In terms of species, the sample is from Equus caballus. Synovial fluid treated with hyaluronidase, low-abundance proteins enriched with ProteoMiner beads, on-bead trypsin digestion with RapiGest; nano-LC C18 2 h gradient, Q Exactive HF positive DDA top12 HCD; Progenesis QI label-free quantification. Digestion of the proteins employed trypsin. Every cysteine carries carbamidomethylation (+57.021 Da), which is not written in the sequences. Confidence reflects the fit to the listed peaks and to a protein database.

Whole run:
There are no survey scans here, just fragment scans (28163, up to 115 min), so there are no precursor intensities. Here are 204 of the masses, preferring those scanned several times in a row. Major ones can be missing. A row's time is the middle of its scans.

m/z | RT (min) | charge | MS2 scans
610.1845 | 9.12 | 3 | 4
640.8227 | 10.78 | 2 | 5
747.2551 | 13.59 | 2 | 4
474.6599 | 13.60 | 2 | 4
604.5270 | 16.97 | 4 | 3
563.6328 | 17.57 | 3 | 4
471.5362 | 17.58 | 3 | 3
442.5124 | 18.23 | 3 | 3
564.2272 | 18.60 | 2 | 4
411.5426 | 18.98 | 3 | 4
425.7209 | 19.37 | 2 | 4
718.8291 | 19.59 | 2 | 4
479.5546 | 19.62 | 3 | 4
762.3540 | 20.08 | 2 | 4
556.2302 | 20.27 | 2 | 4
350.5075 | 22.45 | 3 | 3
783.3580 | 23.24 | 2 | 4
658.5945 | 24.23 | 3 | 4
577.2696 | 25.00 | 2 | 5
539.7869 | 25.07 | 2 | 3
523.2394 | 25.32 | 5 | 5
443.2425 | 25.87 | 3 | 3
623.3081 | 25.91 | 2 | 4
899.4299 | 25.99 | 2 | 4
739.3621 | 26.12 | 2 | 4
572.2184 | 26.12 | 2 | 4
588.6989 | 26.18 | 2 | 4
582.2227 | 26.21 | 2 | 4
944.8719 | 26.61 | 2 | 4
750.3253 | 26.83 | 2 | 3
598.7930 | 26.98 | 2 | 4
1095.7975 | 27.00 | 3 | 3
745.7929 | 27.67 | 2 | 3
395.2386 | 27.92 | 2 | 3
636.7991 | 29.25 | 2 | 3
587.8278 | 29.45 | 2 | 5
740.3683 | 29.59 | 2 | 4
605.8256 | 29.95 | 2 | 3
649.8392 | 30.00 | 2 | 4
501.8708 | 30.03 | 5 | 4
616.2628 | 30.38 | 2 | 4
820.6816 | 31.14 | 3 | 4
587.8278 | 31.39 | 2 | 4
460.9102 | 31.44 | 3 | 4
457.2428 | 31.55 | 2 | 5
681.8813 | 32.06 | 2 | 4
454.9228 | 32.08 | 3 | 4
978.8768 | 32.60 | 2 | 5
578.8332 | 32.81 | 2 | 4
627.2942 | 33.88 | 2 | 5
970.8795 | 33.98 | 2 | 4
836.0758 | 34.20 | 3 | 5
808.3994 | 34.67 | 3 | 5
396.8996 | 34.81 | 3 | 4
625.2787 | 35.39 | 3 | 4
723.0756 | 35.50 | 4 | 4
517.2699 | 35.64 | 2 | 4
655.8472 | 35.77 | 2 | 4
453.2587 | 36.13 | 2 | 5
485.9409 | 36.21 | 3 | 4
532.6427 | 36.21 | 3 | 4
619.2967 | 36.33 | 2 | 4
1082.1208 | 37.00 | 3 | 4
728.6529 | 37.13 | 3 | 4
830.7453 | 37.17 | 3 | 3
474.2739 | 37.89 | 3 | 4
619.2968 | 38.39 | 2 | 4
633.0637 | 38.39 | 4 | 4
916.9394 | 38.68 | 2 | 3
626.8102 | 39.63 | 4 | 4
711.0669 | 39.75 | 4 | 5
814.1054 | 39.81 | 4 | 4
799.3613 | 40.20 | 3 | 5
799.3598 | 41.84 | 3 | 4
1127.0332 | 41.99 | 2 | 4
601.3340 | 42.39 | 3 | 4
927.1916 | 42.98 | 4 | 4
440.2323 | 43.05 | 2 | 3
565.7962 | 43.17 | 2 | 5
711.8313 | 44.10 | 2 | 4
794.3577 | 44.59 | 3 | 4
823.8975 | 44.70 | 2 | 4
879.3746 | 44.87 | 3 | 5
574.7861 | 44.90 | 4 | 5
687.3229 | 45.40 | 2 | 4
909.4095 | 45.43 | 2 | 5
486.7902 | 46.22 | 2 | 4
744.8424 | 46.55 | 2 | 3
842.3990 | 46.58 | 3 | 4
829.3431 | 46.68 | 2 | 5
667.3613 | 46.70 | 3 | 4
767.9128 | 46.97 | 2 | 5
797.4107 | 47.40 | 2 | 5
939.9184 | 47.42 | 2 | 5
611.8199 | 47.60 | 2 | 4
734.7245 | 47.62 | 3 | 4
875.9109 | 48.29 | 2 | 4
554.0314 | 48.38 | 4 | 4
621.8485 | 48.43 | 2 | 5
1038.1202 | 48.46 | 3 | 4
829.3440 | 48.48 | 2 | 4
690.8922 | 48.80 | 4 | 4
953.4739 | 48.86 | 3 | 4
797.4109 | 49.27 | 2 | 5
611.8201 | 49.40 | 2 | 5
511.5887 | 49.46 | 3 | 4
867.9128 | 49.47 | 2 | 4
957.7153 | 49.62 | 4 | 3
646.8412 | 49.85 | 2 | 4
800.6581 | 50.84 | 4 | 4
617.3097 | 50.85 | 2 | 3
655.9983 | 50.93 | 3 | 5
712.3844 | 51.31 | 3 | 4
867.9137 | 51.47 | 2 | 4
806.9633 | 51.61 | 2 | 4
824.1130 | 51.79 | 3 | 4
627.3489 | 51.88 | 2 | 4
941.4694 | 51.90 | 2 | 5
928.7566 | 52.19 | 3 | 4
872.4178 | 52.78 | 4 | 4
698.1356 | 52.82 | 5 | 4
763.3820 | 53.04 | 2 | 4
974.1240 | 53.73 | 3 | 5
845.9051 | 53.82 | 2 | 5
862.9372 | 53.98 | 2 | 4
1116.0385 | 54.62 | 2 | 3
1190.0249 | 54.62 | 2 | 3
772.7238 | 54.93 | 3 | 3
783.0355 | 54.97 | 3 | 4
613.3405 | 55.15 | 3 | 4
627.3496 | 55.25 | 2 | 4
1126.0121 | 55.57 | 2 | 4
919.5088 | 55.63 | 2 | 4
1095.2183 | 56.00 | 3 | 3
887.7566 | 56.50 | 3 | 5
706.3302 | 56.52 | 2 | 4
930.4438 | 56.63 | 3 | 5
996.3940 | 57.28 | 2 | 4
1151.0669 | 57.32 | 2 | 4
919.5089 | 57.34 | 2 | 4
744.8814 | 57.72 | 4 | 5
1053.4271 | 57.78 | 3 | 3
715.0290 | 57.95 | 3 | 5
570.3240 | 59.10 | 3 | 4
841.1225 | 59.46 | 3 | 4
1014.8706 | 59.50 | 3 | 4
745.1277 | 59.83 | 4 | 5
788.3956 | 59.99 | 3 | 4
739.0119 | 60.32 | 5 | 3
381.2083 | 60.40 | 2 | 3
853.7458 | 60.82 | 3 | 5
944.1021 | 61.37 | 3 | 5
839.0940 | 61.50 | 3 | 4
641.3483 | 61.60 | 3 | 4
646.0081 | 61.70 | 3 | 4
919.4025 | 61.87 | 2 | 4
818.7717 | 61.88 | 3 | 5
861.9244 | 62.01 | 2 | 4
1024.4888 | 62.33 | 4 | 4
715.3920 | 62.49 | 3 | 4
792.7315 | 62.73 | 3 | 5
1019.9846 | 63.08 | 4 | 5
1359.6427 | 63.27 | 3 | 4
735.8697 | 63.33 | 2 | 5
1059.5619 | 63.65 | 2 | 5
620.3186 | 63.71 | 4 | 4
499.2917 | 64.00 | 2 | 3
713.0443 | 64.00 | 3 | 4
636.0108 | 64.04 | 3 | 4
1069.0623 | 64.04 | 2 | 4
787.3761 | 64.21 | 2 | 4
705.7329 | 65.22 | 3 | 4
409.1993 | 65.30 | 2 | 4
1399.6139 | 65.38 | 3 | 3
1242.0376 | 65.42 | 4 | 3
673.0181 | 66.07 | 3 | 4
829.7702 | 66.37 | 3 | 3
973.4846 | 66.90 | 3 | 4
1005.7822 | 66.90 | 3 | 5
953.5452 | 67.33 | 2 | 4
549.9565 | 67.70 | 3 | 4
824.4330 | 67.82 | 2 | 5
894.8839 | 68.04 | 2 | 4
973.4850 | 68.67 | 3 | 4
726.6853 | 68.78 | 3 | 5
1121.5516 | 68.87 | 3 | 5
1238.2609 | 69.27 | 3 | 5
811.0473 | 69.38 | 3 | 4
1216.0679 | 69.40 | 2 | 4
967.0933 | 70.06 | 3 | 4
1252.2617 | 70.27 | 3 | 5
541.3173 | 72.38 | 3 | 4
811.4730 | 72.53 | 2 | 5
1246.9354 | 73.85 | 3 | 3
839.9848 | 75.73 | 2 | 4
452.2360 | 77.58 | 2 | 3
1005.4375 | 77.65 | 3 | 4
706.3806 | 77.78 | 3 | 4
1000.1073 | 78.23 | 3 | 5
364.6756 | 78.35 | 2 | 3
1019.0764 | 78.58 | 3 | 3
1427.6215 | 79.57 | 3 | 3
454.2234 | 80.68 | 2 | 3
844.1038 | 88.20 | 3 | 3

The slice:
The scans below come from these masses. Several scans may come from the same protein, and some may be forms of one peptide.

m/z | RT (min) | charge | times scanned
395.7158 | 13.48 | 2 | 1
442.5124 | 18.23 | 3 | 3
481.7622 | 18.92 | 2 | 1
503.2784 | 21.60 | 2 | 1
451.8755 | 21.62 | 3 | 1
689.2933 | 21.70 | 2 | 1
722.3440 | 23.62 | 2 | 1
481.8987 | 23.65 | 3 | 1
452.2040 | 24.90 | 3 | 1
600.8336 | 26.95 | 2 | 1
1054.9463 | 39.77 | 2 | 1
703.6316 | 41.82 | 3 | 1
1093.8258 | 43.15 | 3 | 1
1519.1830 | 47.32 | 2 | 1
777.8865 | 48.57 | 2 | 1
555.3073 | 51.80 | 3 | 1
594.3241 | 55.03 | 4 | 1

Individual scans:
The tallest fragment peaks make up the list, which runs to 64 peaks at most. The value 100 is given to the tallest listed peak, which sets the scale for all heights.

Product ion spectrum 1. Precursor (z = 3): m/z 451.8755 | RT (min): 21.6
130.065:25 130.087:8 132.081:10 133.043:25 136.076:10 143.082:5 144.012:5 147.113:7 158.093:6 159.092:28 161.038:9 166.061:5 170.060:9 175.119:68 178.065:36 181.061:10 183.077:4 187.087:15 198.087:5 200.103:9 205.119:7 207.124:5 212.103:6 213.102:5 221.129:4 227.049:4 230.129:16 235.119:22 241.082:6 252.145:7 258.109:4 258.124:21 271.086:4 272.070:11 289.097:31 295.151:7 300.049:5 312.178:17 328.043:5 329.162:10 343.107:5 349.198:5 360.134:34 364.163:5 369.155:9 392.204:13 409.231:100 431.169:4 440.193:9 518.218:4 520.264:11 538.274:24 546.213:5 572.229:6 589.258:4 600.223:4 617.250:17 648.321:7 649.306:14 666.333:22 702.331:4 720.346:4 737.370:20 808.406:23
Ions assigned: a1 = 133.043, internal-AA = 143.082, y1-NH3 = 158.093, imm. W = 159.092, y1 = 175.119, internal-QA = 200.103, y3++ = 205.119, internal-PH-CO = 207.124, internal-AW-CO = 230.129, internal-PH = 235.119, internal-QE = 258.109, internal-AW = 258.124, b2-H2O = 271.086, b2-NH3 = 272.070, b2 = 289.097, y2-NH3 = 295.151, y2 = 312.178, internal-AWA = 329.162, b3-NH3 = 343.107, b3 = 360.134, internal-EPH = 364.163, y3-NH3 = 392.204, y3 = 409.231, a4 = 518.218, y4-H2O = 520.264, y4 = 538.274, b4 = 546.213, a5 = 589.258, b5-NH3 = 600.223, b5 = 617.250, y5-H2O = 648.321, y5-NH3 = 649.306, y5 = 666.333, y6-NH3 = 720.346, y6 = 737.370, y7 = 808.406
Proposed peptide: CQAWAAQEPHR
Est. probability: 0.99

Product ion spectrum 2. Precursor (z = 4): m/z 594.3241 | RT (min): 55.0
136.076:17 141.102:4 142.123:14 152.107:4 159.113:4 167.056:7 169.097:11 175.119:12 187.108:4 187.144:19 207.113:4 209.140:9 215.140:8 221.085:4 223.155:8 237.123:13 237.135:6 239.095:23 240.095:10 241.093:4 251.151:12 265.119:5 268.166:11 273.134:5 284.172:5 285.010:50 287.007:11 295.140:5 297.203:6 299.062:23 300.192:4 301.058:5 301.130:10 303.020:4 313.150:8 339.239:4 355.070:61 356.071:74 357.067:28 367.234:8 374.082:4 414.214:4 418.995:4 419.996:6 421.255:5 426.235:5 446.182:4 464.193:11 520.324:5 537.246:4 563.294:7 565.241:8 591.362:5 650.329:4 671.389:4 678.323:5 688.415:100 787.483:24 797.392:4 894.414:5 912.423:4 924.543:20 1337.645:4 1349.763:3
Ions assigned: imm. Y = 136.076, y1 = 175.119, a2 = 187.144, b2 = 215.140, internal-VPA = 268.166, internal-PTN-H2O = 295.140, internal-PTN = 313.150, internal-VPAV = 367.234, internal-YHL = 414.214, y3 = 421.255, internal-PTNI = 426.235, internal-YYH = 464.193, y4 = 520.324, internal-PTNIH = 563.294, internal-TYYH = 565.241, y5 = 591.362, a5 = 650.329, y6-NH3 = 671.389, b5 = 678.323, y6 = 688.415, y7 = 787.483, y8 = 924.543, b11 = 1337.645, y12 = 1349.763
Proposed peptide: ITYYHLSFPTNIHVPAVVFR
Est. probability: 0.99

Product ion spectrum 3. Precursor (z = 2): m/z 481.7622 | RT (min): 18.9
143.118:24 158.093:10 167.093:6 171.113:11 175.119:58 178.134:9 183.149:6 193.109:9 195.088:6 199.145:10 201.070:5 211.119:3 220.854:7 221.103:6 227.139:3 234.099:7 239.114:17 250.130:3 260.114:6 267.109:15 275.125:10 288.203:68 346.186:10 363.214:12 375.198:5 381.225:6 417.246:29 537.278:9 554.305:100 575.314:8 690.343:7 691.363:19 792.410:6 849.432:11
Ions assigned: a2 = 143.118, y1-NH3 = 158.093, b2 = 171.113, y1 = 175.119, internal-TH-CO = 211.119, internal-TH-H2O = 221.103, internal-TH = 239.114, internal-HE = 267.109, internal-HH = 275.125, y2 = 288.203, y5++ = 346.186, y3 = 417.246, y4-NH3 = 537.278, y4 = 554.305, y5 = 691.363, y6 = 792.410, y7 = 849.432
Proposed peptide: LGTHHELR
Est. probability: 0.99

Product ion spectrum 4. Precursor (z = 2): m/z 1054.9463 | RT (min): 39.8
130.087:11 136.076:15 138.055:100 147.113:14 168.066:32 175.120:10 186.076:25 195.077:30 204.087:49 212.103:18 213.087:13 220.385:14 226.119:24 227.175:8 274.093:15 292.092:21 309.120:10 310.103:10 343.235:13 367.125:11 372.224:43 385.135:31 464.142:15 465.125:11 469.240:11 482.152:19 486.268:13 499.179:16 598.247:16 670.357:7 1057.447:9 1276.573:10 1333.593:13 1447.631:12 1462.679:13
Ions assigned: y1-NH3 = 130.087, imm. Y = 136.076, y1 = 147.113, b2-NH3 = 195.077, b2 = 212.103, b3-H2O = 309.120, b3-NH3 = 310.103, b4-NH3 = 367.125, y3 = 372.224, internal-PDGD = 385.135, y4-NH3 = 469.240, b5-NH3 = 482.152, y4 = 486.268, b5 = 499.179, b6 = 598.247, y6-CH4SO = 670.357, y8 = 1057.447, y10-CH4SO = 1276.573, y11-CH4SO = 1333.593
Proposed peptide: NPDGDVNGPWCYTM(ox)NPQK
Est. probability: 0.90

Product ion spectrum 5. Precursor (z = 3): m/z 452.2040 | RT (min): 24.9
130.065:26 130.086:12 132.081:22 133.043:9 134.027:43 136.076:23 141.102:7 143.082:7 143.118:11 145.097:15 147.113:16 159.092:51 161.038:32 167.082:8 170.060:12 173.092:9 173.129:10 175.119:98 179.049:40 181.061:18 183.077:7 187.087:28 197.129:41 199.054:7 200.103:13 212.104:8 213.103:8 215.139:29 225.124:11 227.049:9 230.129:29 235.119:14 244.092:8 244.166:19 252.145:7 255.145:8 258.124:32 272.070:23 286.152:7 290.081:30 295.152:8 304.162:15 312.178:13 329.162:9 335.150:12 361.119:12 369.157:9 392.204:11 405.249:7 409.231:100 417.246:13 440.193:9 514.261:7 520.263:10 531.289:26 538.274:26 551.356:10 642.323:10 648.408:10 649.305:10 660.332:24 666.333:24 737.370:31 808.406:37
Against scan 1, this peptide measures about 0.99 Da heavier. Recurring here: that scan's y1, y2, y3, y4, y5, y6 and y7. Moved by the same mass: scan 1's b2 to 290.081, b3 to 361.119.
Ions assigned: a1 = 133.043, imm. W = 159.092, y1 = 175.119, b2-H2O = 272.070, b2 = 290.081, y2-NH3 = 295.152, y2 = 312.178, internal-AWA = 329.162, b3 = 361.119, y3-NH3 = 392.204, y3 = 409.231, y4-H2O = 520.263, y4 = 538.274, y5-NH3 = 649.305, y5 = 666.333, y6 = 737.370, y7 = 808.406
Proposed peptide: CQ(deam)AWAAQEPHR
Est. probability: 0.98

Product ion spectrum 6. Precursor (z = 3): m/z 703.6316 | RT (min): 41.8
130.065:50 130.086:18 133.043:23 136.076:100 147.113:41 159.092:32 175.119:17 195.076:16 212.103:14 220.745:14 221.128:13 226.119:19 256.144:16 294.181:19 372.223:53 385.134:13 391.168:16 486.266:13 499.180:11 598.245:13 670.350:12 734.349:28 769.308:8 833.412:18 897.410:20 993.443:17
Same neutral mass as scan 4, at another charge, but 2 min later. The peaks in common include that scan's b2, b5, b6, y1, y3 and y4.
Ions assigned: y1-NH3 = 130.086, imm. C(cam) = 133.043, imm. Y = 136.076, y1 = 147.113, imm. W = 159.092, b2-NH3 = 195.076, b2 = 212.103, internal-PQ = 226.119, y3 = 372.223, internal-PDGD = 385.134, y4 = 486.266, b5 = 499.180, b6 = 598.245, y6-CH4SO = 670.350, y6 = 734.349, b8 = 769.308, y7-CH4SO = 833.412, y7 = 897.410, y8-CH4SO = 993.443
Proposed peptide: NPDGDVNGPWCYTM(ox)NPQK
Est. probability: 0.99

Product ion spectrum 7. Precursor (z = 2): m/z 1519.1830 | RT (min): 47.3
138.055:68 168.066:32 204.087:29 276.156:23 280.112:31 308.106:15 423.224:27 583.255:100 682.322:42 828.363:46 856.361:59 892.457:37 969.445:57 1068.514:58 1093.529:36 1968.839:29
Ions assigned: y2 = 276.156, internal-CF-CO = 280.112, internal-CF = 308.106, y3 = 423.224, y4 = 583.255, y5 = 682.322, a8 = 828.363, b8 = 856.361, y7 = 892.457, b9 = 969.445, b10 = 1068.514, y10 = 1093.529, y19 = 1968.839
Proposed peptide: STELCAGHLVGGVDSCQGDSGGPLVCFEK selected as M+1
Est. probability: 0.90

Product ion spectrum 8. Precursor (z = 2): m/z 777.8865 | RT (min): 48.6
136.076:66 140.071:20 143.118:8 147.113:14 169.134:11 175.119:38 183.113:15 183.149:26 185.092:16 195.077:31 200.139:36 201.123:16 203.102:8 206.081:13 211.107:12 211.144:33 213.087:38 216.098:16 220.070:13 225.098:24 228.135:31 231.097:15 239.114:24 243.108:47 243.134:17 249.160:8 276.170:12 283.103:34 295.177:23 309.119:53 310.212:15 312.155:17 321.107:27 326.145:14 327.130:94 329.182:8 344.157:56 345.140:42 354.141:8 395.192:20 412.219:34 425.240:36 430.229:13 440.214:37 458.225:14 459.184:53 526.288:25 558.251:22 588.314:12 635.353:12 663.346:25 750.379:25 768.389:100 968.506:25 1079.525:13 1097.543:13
Ions assigned: internal-SL-H2O = 183.113, internal-LP-CO = 183.149, internal-NL-CO = 200.139, internal-SL = 201.123, a2 = 203.102, internal-LP = 211.144, b2-H2O = 213.087, internal-TN = 216.098, y2-H2O = 225.098, internal-NL = 228.135, b2 = 231.097, internal-TH = 239.114, y2 = 243.108, internal-LE = 243.134, internal-PLV = 310.212, y3-H2O = 326.145, b3-H2O = 327.130, internal-TNL = 329.182, y3 = 344.157, b3 = 345.140, internal-DTH = 354.141, internal-PLVD = 425.240, a4 = 430.229, b4-H2O = 440.214, b4 = 458.225, y4 = 459.184, internal-PLVDT = 526.288, y5 = 558.251, internal-PLVDTH = 663.346, y7-H2O = 750.379, y7 = 768.389, y9 = 968.506, y10 = 1097.543
Proposed peptide: ETNLESLPLVDTHS
Est. probability: 0.99

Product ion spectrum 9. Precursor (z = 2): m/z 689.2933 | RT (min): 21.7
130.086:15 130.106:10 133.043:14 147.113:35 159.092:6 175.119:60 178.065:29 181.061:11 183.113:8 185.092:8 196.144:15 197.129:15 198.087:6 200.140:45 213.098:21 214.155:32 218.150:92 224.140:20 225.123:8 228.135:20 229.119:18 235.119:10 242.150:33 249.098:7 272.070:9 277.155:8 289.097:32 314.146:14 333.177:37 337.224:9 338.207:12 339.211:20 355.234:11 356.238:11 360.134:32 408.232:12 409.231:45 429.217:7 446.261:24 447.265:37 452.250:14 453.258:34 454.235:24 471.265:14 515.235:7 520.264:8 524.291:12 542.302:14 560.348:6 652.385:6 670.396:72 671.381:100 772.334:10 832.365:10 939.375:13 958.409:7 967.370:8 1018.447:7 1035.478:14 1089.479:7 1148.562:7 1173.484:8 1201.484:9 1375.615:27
Relative to scan 1, the neutral mass is about 23.97 Da heavier. Recurring here: scan 1's b2, b3, y1 and y3. Moved by the same mass: that scan's y7 to 832.365.
Ions assigned: a1 = 133.043, imm. W = 159.092, y1 = 175.119, b2-NH3 = 272.070, b2 = 289.097, b3 = 360.134, y3 = 409.231, y7 = 832.365, y8 = 1018.447, y9 = 1089.479
Proposed peptide: CQAWAAQEPHR and an aluminium ion in place of three protons (+23.958 Da), position not fixed by the fragments
Est. probability: 0.90

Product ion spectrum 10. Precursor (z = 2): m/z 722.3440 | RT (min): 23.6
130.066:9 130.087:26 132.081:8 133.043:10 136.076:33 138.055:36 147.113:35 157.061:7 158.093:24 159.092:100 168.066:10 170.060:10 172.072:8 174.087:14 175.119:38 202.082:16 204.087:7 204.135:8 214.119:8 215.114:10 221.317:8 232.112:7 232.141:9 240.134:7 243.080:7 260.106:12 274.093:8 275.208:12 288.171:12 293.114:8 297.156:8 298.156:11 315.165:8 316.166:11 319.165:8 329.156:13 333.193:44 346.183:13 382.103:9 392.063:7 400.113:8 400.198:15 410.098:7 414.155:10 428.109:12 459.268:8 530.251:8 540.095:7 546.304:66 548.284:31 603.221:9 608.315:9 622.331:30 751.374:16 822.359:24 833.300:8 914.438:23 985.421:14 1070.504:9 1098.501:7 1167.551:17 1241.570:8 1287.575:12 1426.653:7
Ions assigned: imm. C(cam) = 133.043, imm. Y = 136.076, y1-NH3 = 158.093, y1 = 175.119, y2-NH3 = 215.114, a2 = 232.112, y2 = 232.141, b2 = 260.106, y3-NH3 = 329.156, y3 = 346.183, y4 = 459.268, b4 = 530.251, y5 = 622.331, y6 = 751.374, b6 = 822.359, y7 = 914.438, b7 = 985.421, a8 = 1070.504, b8 = 1098.501, y9-NH3 = 1167.551
Proposed peptide: VCNRYEYLNGR
Est. probability: 0.99

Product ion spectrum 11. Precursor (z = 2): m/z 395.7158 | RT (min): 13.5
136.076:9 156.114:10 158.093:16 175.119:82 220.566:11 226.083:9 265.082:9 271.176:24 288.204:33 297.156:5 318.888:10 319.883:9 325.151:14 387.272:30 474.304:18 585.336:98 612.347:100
Ions assigned: y1-NH3 = 158.093, y1 = 175.119, y2-NH3 = 271.176, y2 = 288.204, y3 = 387.272, y4 = 474.304, y5-NH3 = 585.336
Proposed peptide: MGQSVLR
Est. probability: 0.90

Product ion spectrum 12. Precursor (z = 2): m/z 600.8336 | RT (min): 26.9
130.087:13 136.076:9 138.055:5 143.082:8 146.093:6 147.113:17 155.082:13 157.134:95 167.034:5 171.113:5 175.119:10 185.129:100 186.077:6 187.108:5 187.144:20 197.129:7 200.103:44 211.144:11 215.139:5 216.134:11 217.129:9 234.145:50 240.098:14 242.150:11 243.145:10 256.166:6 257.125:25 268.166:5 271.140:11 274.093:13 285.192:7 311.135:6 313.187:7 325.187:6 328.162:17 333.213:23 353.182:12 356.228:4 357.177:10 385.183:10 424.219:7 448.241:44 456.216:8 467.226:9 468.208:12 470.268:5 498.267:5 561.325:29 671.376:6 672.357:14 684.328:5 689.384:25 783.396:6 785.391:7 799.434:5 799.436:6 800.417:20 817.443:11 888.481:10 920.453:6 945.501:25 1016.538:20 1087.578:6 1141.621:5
Ions assigned: y1-NH3 = 130.087, internal-AA = 143.082, y1 = 147.113, a2 = 157.134, b2 = 185.129, internal-VS = 187.108, internal-AQ = 200.103, y2-H2O = 216.134, y2 = 234.145, internal-QI = 242.150, b3 = 256.166, internal-QQ = 257.125, internal-AAGA = 271.140, a4 = 285.192, b4 = 313.187, internal-AQQ = 328.162, y3 = 333.213, internal-QID = 357.177, internal-GAQQ = 385.183, y4 = 448.241, y5 = 561.325, y6-H2O = 671.376, y6-NH3 = 672.357, y6 = 689.384, y7-H2O = 799.434, y7-NH3 = 800.417, y7 = 817.443, y8 = 888.481, y9 = 945.501, y10 = 1016.538, y11 = 1087.578
Proposed peptide: LAAGAQQIDVSK
Est. probability: 0.99

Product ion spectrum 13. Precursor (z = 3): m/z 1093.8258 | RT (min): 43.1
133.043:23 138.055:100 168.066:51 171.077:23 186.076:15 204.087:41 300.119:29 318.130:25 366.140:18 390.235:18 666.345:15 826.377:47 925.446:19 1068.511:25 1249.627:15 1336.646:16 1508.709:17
Ions assigned: imm. C(cam) = 133.043, b2-H2O = 171.077, b3-H2O = 300.119, b3 = 318.130, y3 = 390.235, y5 = 666.345, y6 = 826.377, y7 = 925.446, b10 = 1068.511, y11 = 1249.627, y12 = 1336.646, y14 = 1508.709
Proposed peptide: STELCAGHLVGGVDSCQGDSGGPLVCFEKDK
Est. probability: 0.90

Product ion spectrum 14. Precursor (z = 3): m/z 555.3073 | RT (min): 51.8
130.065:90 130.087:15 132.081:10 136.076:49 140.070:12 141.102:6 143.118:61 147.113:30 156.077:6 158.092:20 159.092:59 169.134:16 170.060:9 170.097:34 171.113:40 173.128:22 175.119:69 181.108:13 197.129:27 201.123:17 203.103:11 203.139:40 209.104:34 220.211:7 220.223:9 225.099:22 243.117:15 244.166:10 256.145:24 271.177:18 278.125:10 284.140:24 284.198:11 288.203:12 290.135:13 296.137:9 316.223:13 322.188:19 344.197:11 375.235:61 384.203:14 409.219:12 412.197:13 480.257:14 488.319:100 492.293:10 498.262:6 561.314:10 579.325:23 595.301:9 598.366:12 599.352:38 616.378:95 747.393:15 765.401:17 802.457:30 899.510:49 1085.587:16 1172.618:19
Ions assigned: a2 = 143.118, y1-NH3 = 158.092, imm. W = 159.092, b2 = 171.113, internal-IS-CO = 173.128, y1 = 175.119, internal-AH-CO = 181.108, internal-IS = 201.123, internal-AH = 209.104, internal-HS = 225.099, internal-WP-CO = 256.145, y2-NH3 = 271.177, internal-AHS-H2O = 278.125, internal-WP = 284.140, b3 = 284.198, y2 = 288.203, internal-AHS = 296.137, internal-IAH = 322.188, y3 = 375.235, internal-IAHS = 409.219, internal-PWQ = 412.197, y4 = 488.319, b5 = 492.293, b6-H2O = 561.314, b6 = 579.325, y5-H2O = 598.366, y5-NH3 = 599.352, y5 = 616.378, b7 = 765.401, y6 = 802.457, y7 = 899.510, y8 = 1085.587, y9 = 1172.618
Proposed peptide: VAIAHSWPWQISLR
Est. probability: 0.99

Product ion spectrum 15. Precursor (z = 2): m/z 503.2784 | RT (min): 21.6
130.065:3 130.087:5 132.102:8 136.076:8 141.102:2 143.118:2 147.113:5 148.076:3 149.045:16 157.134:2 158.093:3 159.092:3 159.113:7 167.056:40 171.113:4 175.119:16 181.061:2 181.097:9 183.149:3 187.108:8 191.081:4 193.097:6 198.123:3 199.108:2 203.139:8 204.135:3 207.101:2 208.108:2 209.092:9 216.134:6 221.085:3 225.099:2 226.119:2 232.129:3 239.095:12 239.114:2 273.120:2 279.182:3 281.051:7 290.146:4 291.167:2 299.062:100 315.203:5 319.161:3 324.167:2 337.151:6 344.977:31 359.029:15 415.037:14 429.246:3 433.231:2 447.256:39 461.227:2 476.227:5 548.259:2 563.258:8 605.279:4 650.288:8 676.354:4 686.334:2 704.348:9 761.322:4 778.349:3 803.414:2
Ions assigned: y1 = 132.102, a2 = 159.113, b2 = 187.108, y2 = 203.139, b3 = 324.167, a4 = 433.231, b4 = 461.227, b5 = 548.259, b6 = 605.279, a7 = 676.354, b7-H2O = 686.334, b7 = 704.348, b8 = 803.414
Proposed peptide: VSHHSGVVAL
Est. probability: 0.90

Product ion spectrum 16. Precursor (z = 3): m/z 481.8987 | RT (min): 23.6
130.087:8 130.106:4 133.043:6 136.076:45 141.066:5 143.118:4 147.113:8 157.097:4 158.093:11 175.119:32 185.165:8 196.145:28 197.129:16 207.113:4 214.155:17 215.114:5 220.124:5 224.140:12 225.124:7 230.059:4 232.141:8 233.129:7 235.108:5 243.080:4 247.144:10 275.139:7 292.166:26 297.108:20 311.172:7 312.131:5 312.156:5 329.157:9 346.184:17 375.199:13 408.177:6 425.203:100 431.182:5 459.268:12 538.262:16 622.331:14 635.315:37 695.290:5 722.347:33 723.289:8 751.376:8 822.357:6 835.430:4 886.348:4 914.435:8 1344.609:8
Same neutral mass as scan 10, in a different charge state and at about the same time. Recurring here: that scan's b6, y1, y2, y3, y4, y5, y6 and y7.
Ions assigned: imm. C(cam) = 133.043, imm. Y = 136.076, y1-NH3 = 158.093, y1 = 175.119, y2-NH3 = 215.114, y2 = 232.141, y3-NH3 = 329.157, y3 = 346.184, internal-CNR = 431.182, y4 = 459.268, y5 = 622.331, y6 = 751.376, b6 = 822.357, y7 = 914.435, y10 = 1344.609
Proposed peptide: VCNRYEYLNGR
Est. probability: 0.99
Another precursor seems to contribute: QLSPYAER (2+), giving y3 = 375.199, y4 = 538.262, y5 = 635.315, y6 = 722.347, y7 = 835.430

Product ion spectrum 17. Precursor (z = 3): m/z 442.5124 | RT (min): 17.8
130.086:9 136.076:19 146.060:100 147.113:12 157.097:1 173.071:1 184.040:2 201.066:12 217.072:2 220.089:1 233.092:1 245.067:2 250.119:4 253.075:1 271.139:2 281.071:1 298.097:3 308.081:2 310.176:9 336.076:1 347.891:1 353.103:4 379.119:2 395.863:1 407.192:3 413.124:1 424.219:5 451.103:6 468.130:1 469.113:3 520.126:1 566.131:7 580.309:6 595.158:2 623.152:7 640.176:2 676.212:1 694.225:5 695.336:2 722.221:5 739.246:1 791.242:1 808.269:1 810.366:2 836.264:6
Ions assigned: no ion series assigned
Proposed peptide: not identified

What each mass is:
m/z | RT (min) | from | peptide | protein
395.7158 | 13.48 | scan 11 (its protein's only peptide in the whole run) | MGQSVLR | GRIA3 (rests on one peptide)
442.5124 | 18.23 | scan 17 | not assigned | -
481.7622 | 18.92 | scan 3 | LGTHHELR | PLG
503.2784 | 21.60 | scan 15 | VSHHSGVVAL | FBLN1
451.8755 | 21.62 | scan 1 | CQAWAAQEPHR | PLG
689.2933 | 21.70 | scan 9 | CQAWAAQEPHR plus an aluminium ion in place of three protons (+23.958 Da), site not determined | PLG
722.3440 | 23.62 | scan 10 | VCNRYEYLNGR | PLG
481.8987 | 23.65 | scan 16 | VCNRYEYLNGR | PLG
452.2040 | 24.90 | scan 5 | CQ(deam)AWAAQEPHR | PLG
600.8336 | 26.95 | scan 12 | LAAGAQQIDVSK | PLG
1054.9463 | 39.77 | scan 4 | NPDGDVNGPWCYTM(ox)NPQK | PLG
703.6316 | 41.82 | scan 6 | NPDGDVNGPWCYTM(ox)NPQK | PLG
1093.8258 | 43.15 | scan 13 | STELCAGHLVGGVDSCQGDSGGPLVCFEKDK | PLG
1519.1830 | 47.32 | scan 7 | STELCAGHLVGGVDSCQGDSGGPLVCFEK selected as M+1 | PLG
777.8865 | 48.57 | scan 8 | ETNLESLPLVDTHS | VIM
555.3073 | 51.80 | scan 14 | VAIAHSWPWQISLR | PLG
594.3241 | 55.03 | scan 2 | ITYYHLSFPTNIHVPAVVFR | FBLN1

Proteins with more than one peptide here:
- Scans 1, 3, 4, 5, 6, 7, 9, 10, 12, 13, 14 and 16: 8 peptides of Plasminogen (PLG, A0A9L0SQ87). These scans cover residues 570-580, 601-618, 654-667, 705-724, 796-806 and 809-839 of its 878 residues.
- Scans 2 and 15: 2 peptides of Fibulin-1 (FBLN1, A0A5F5PHD4). These scans cover residues 589-608 and 638-647 of its 686 residues.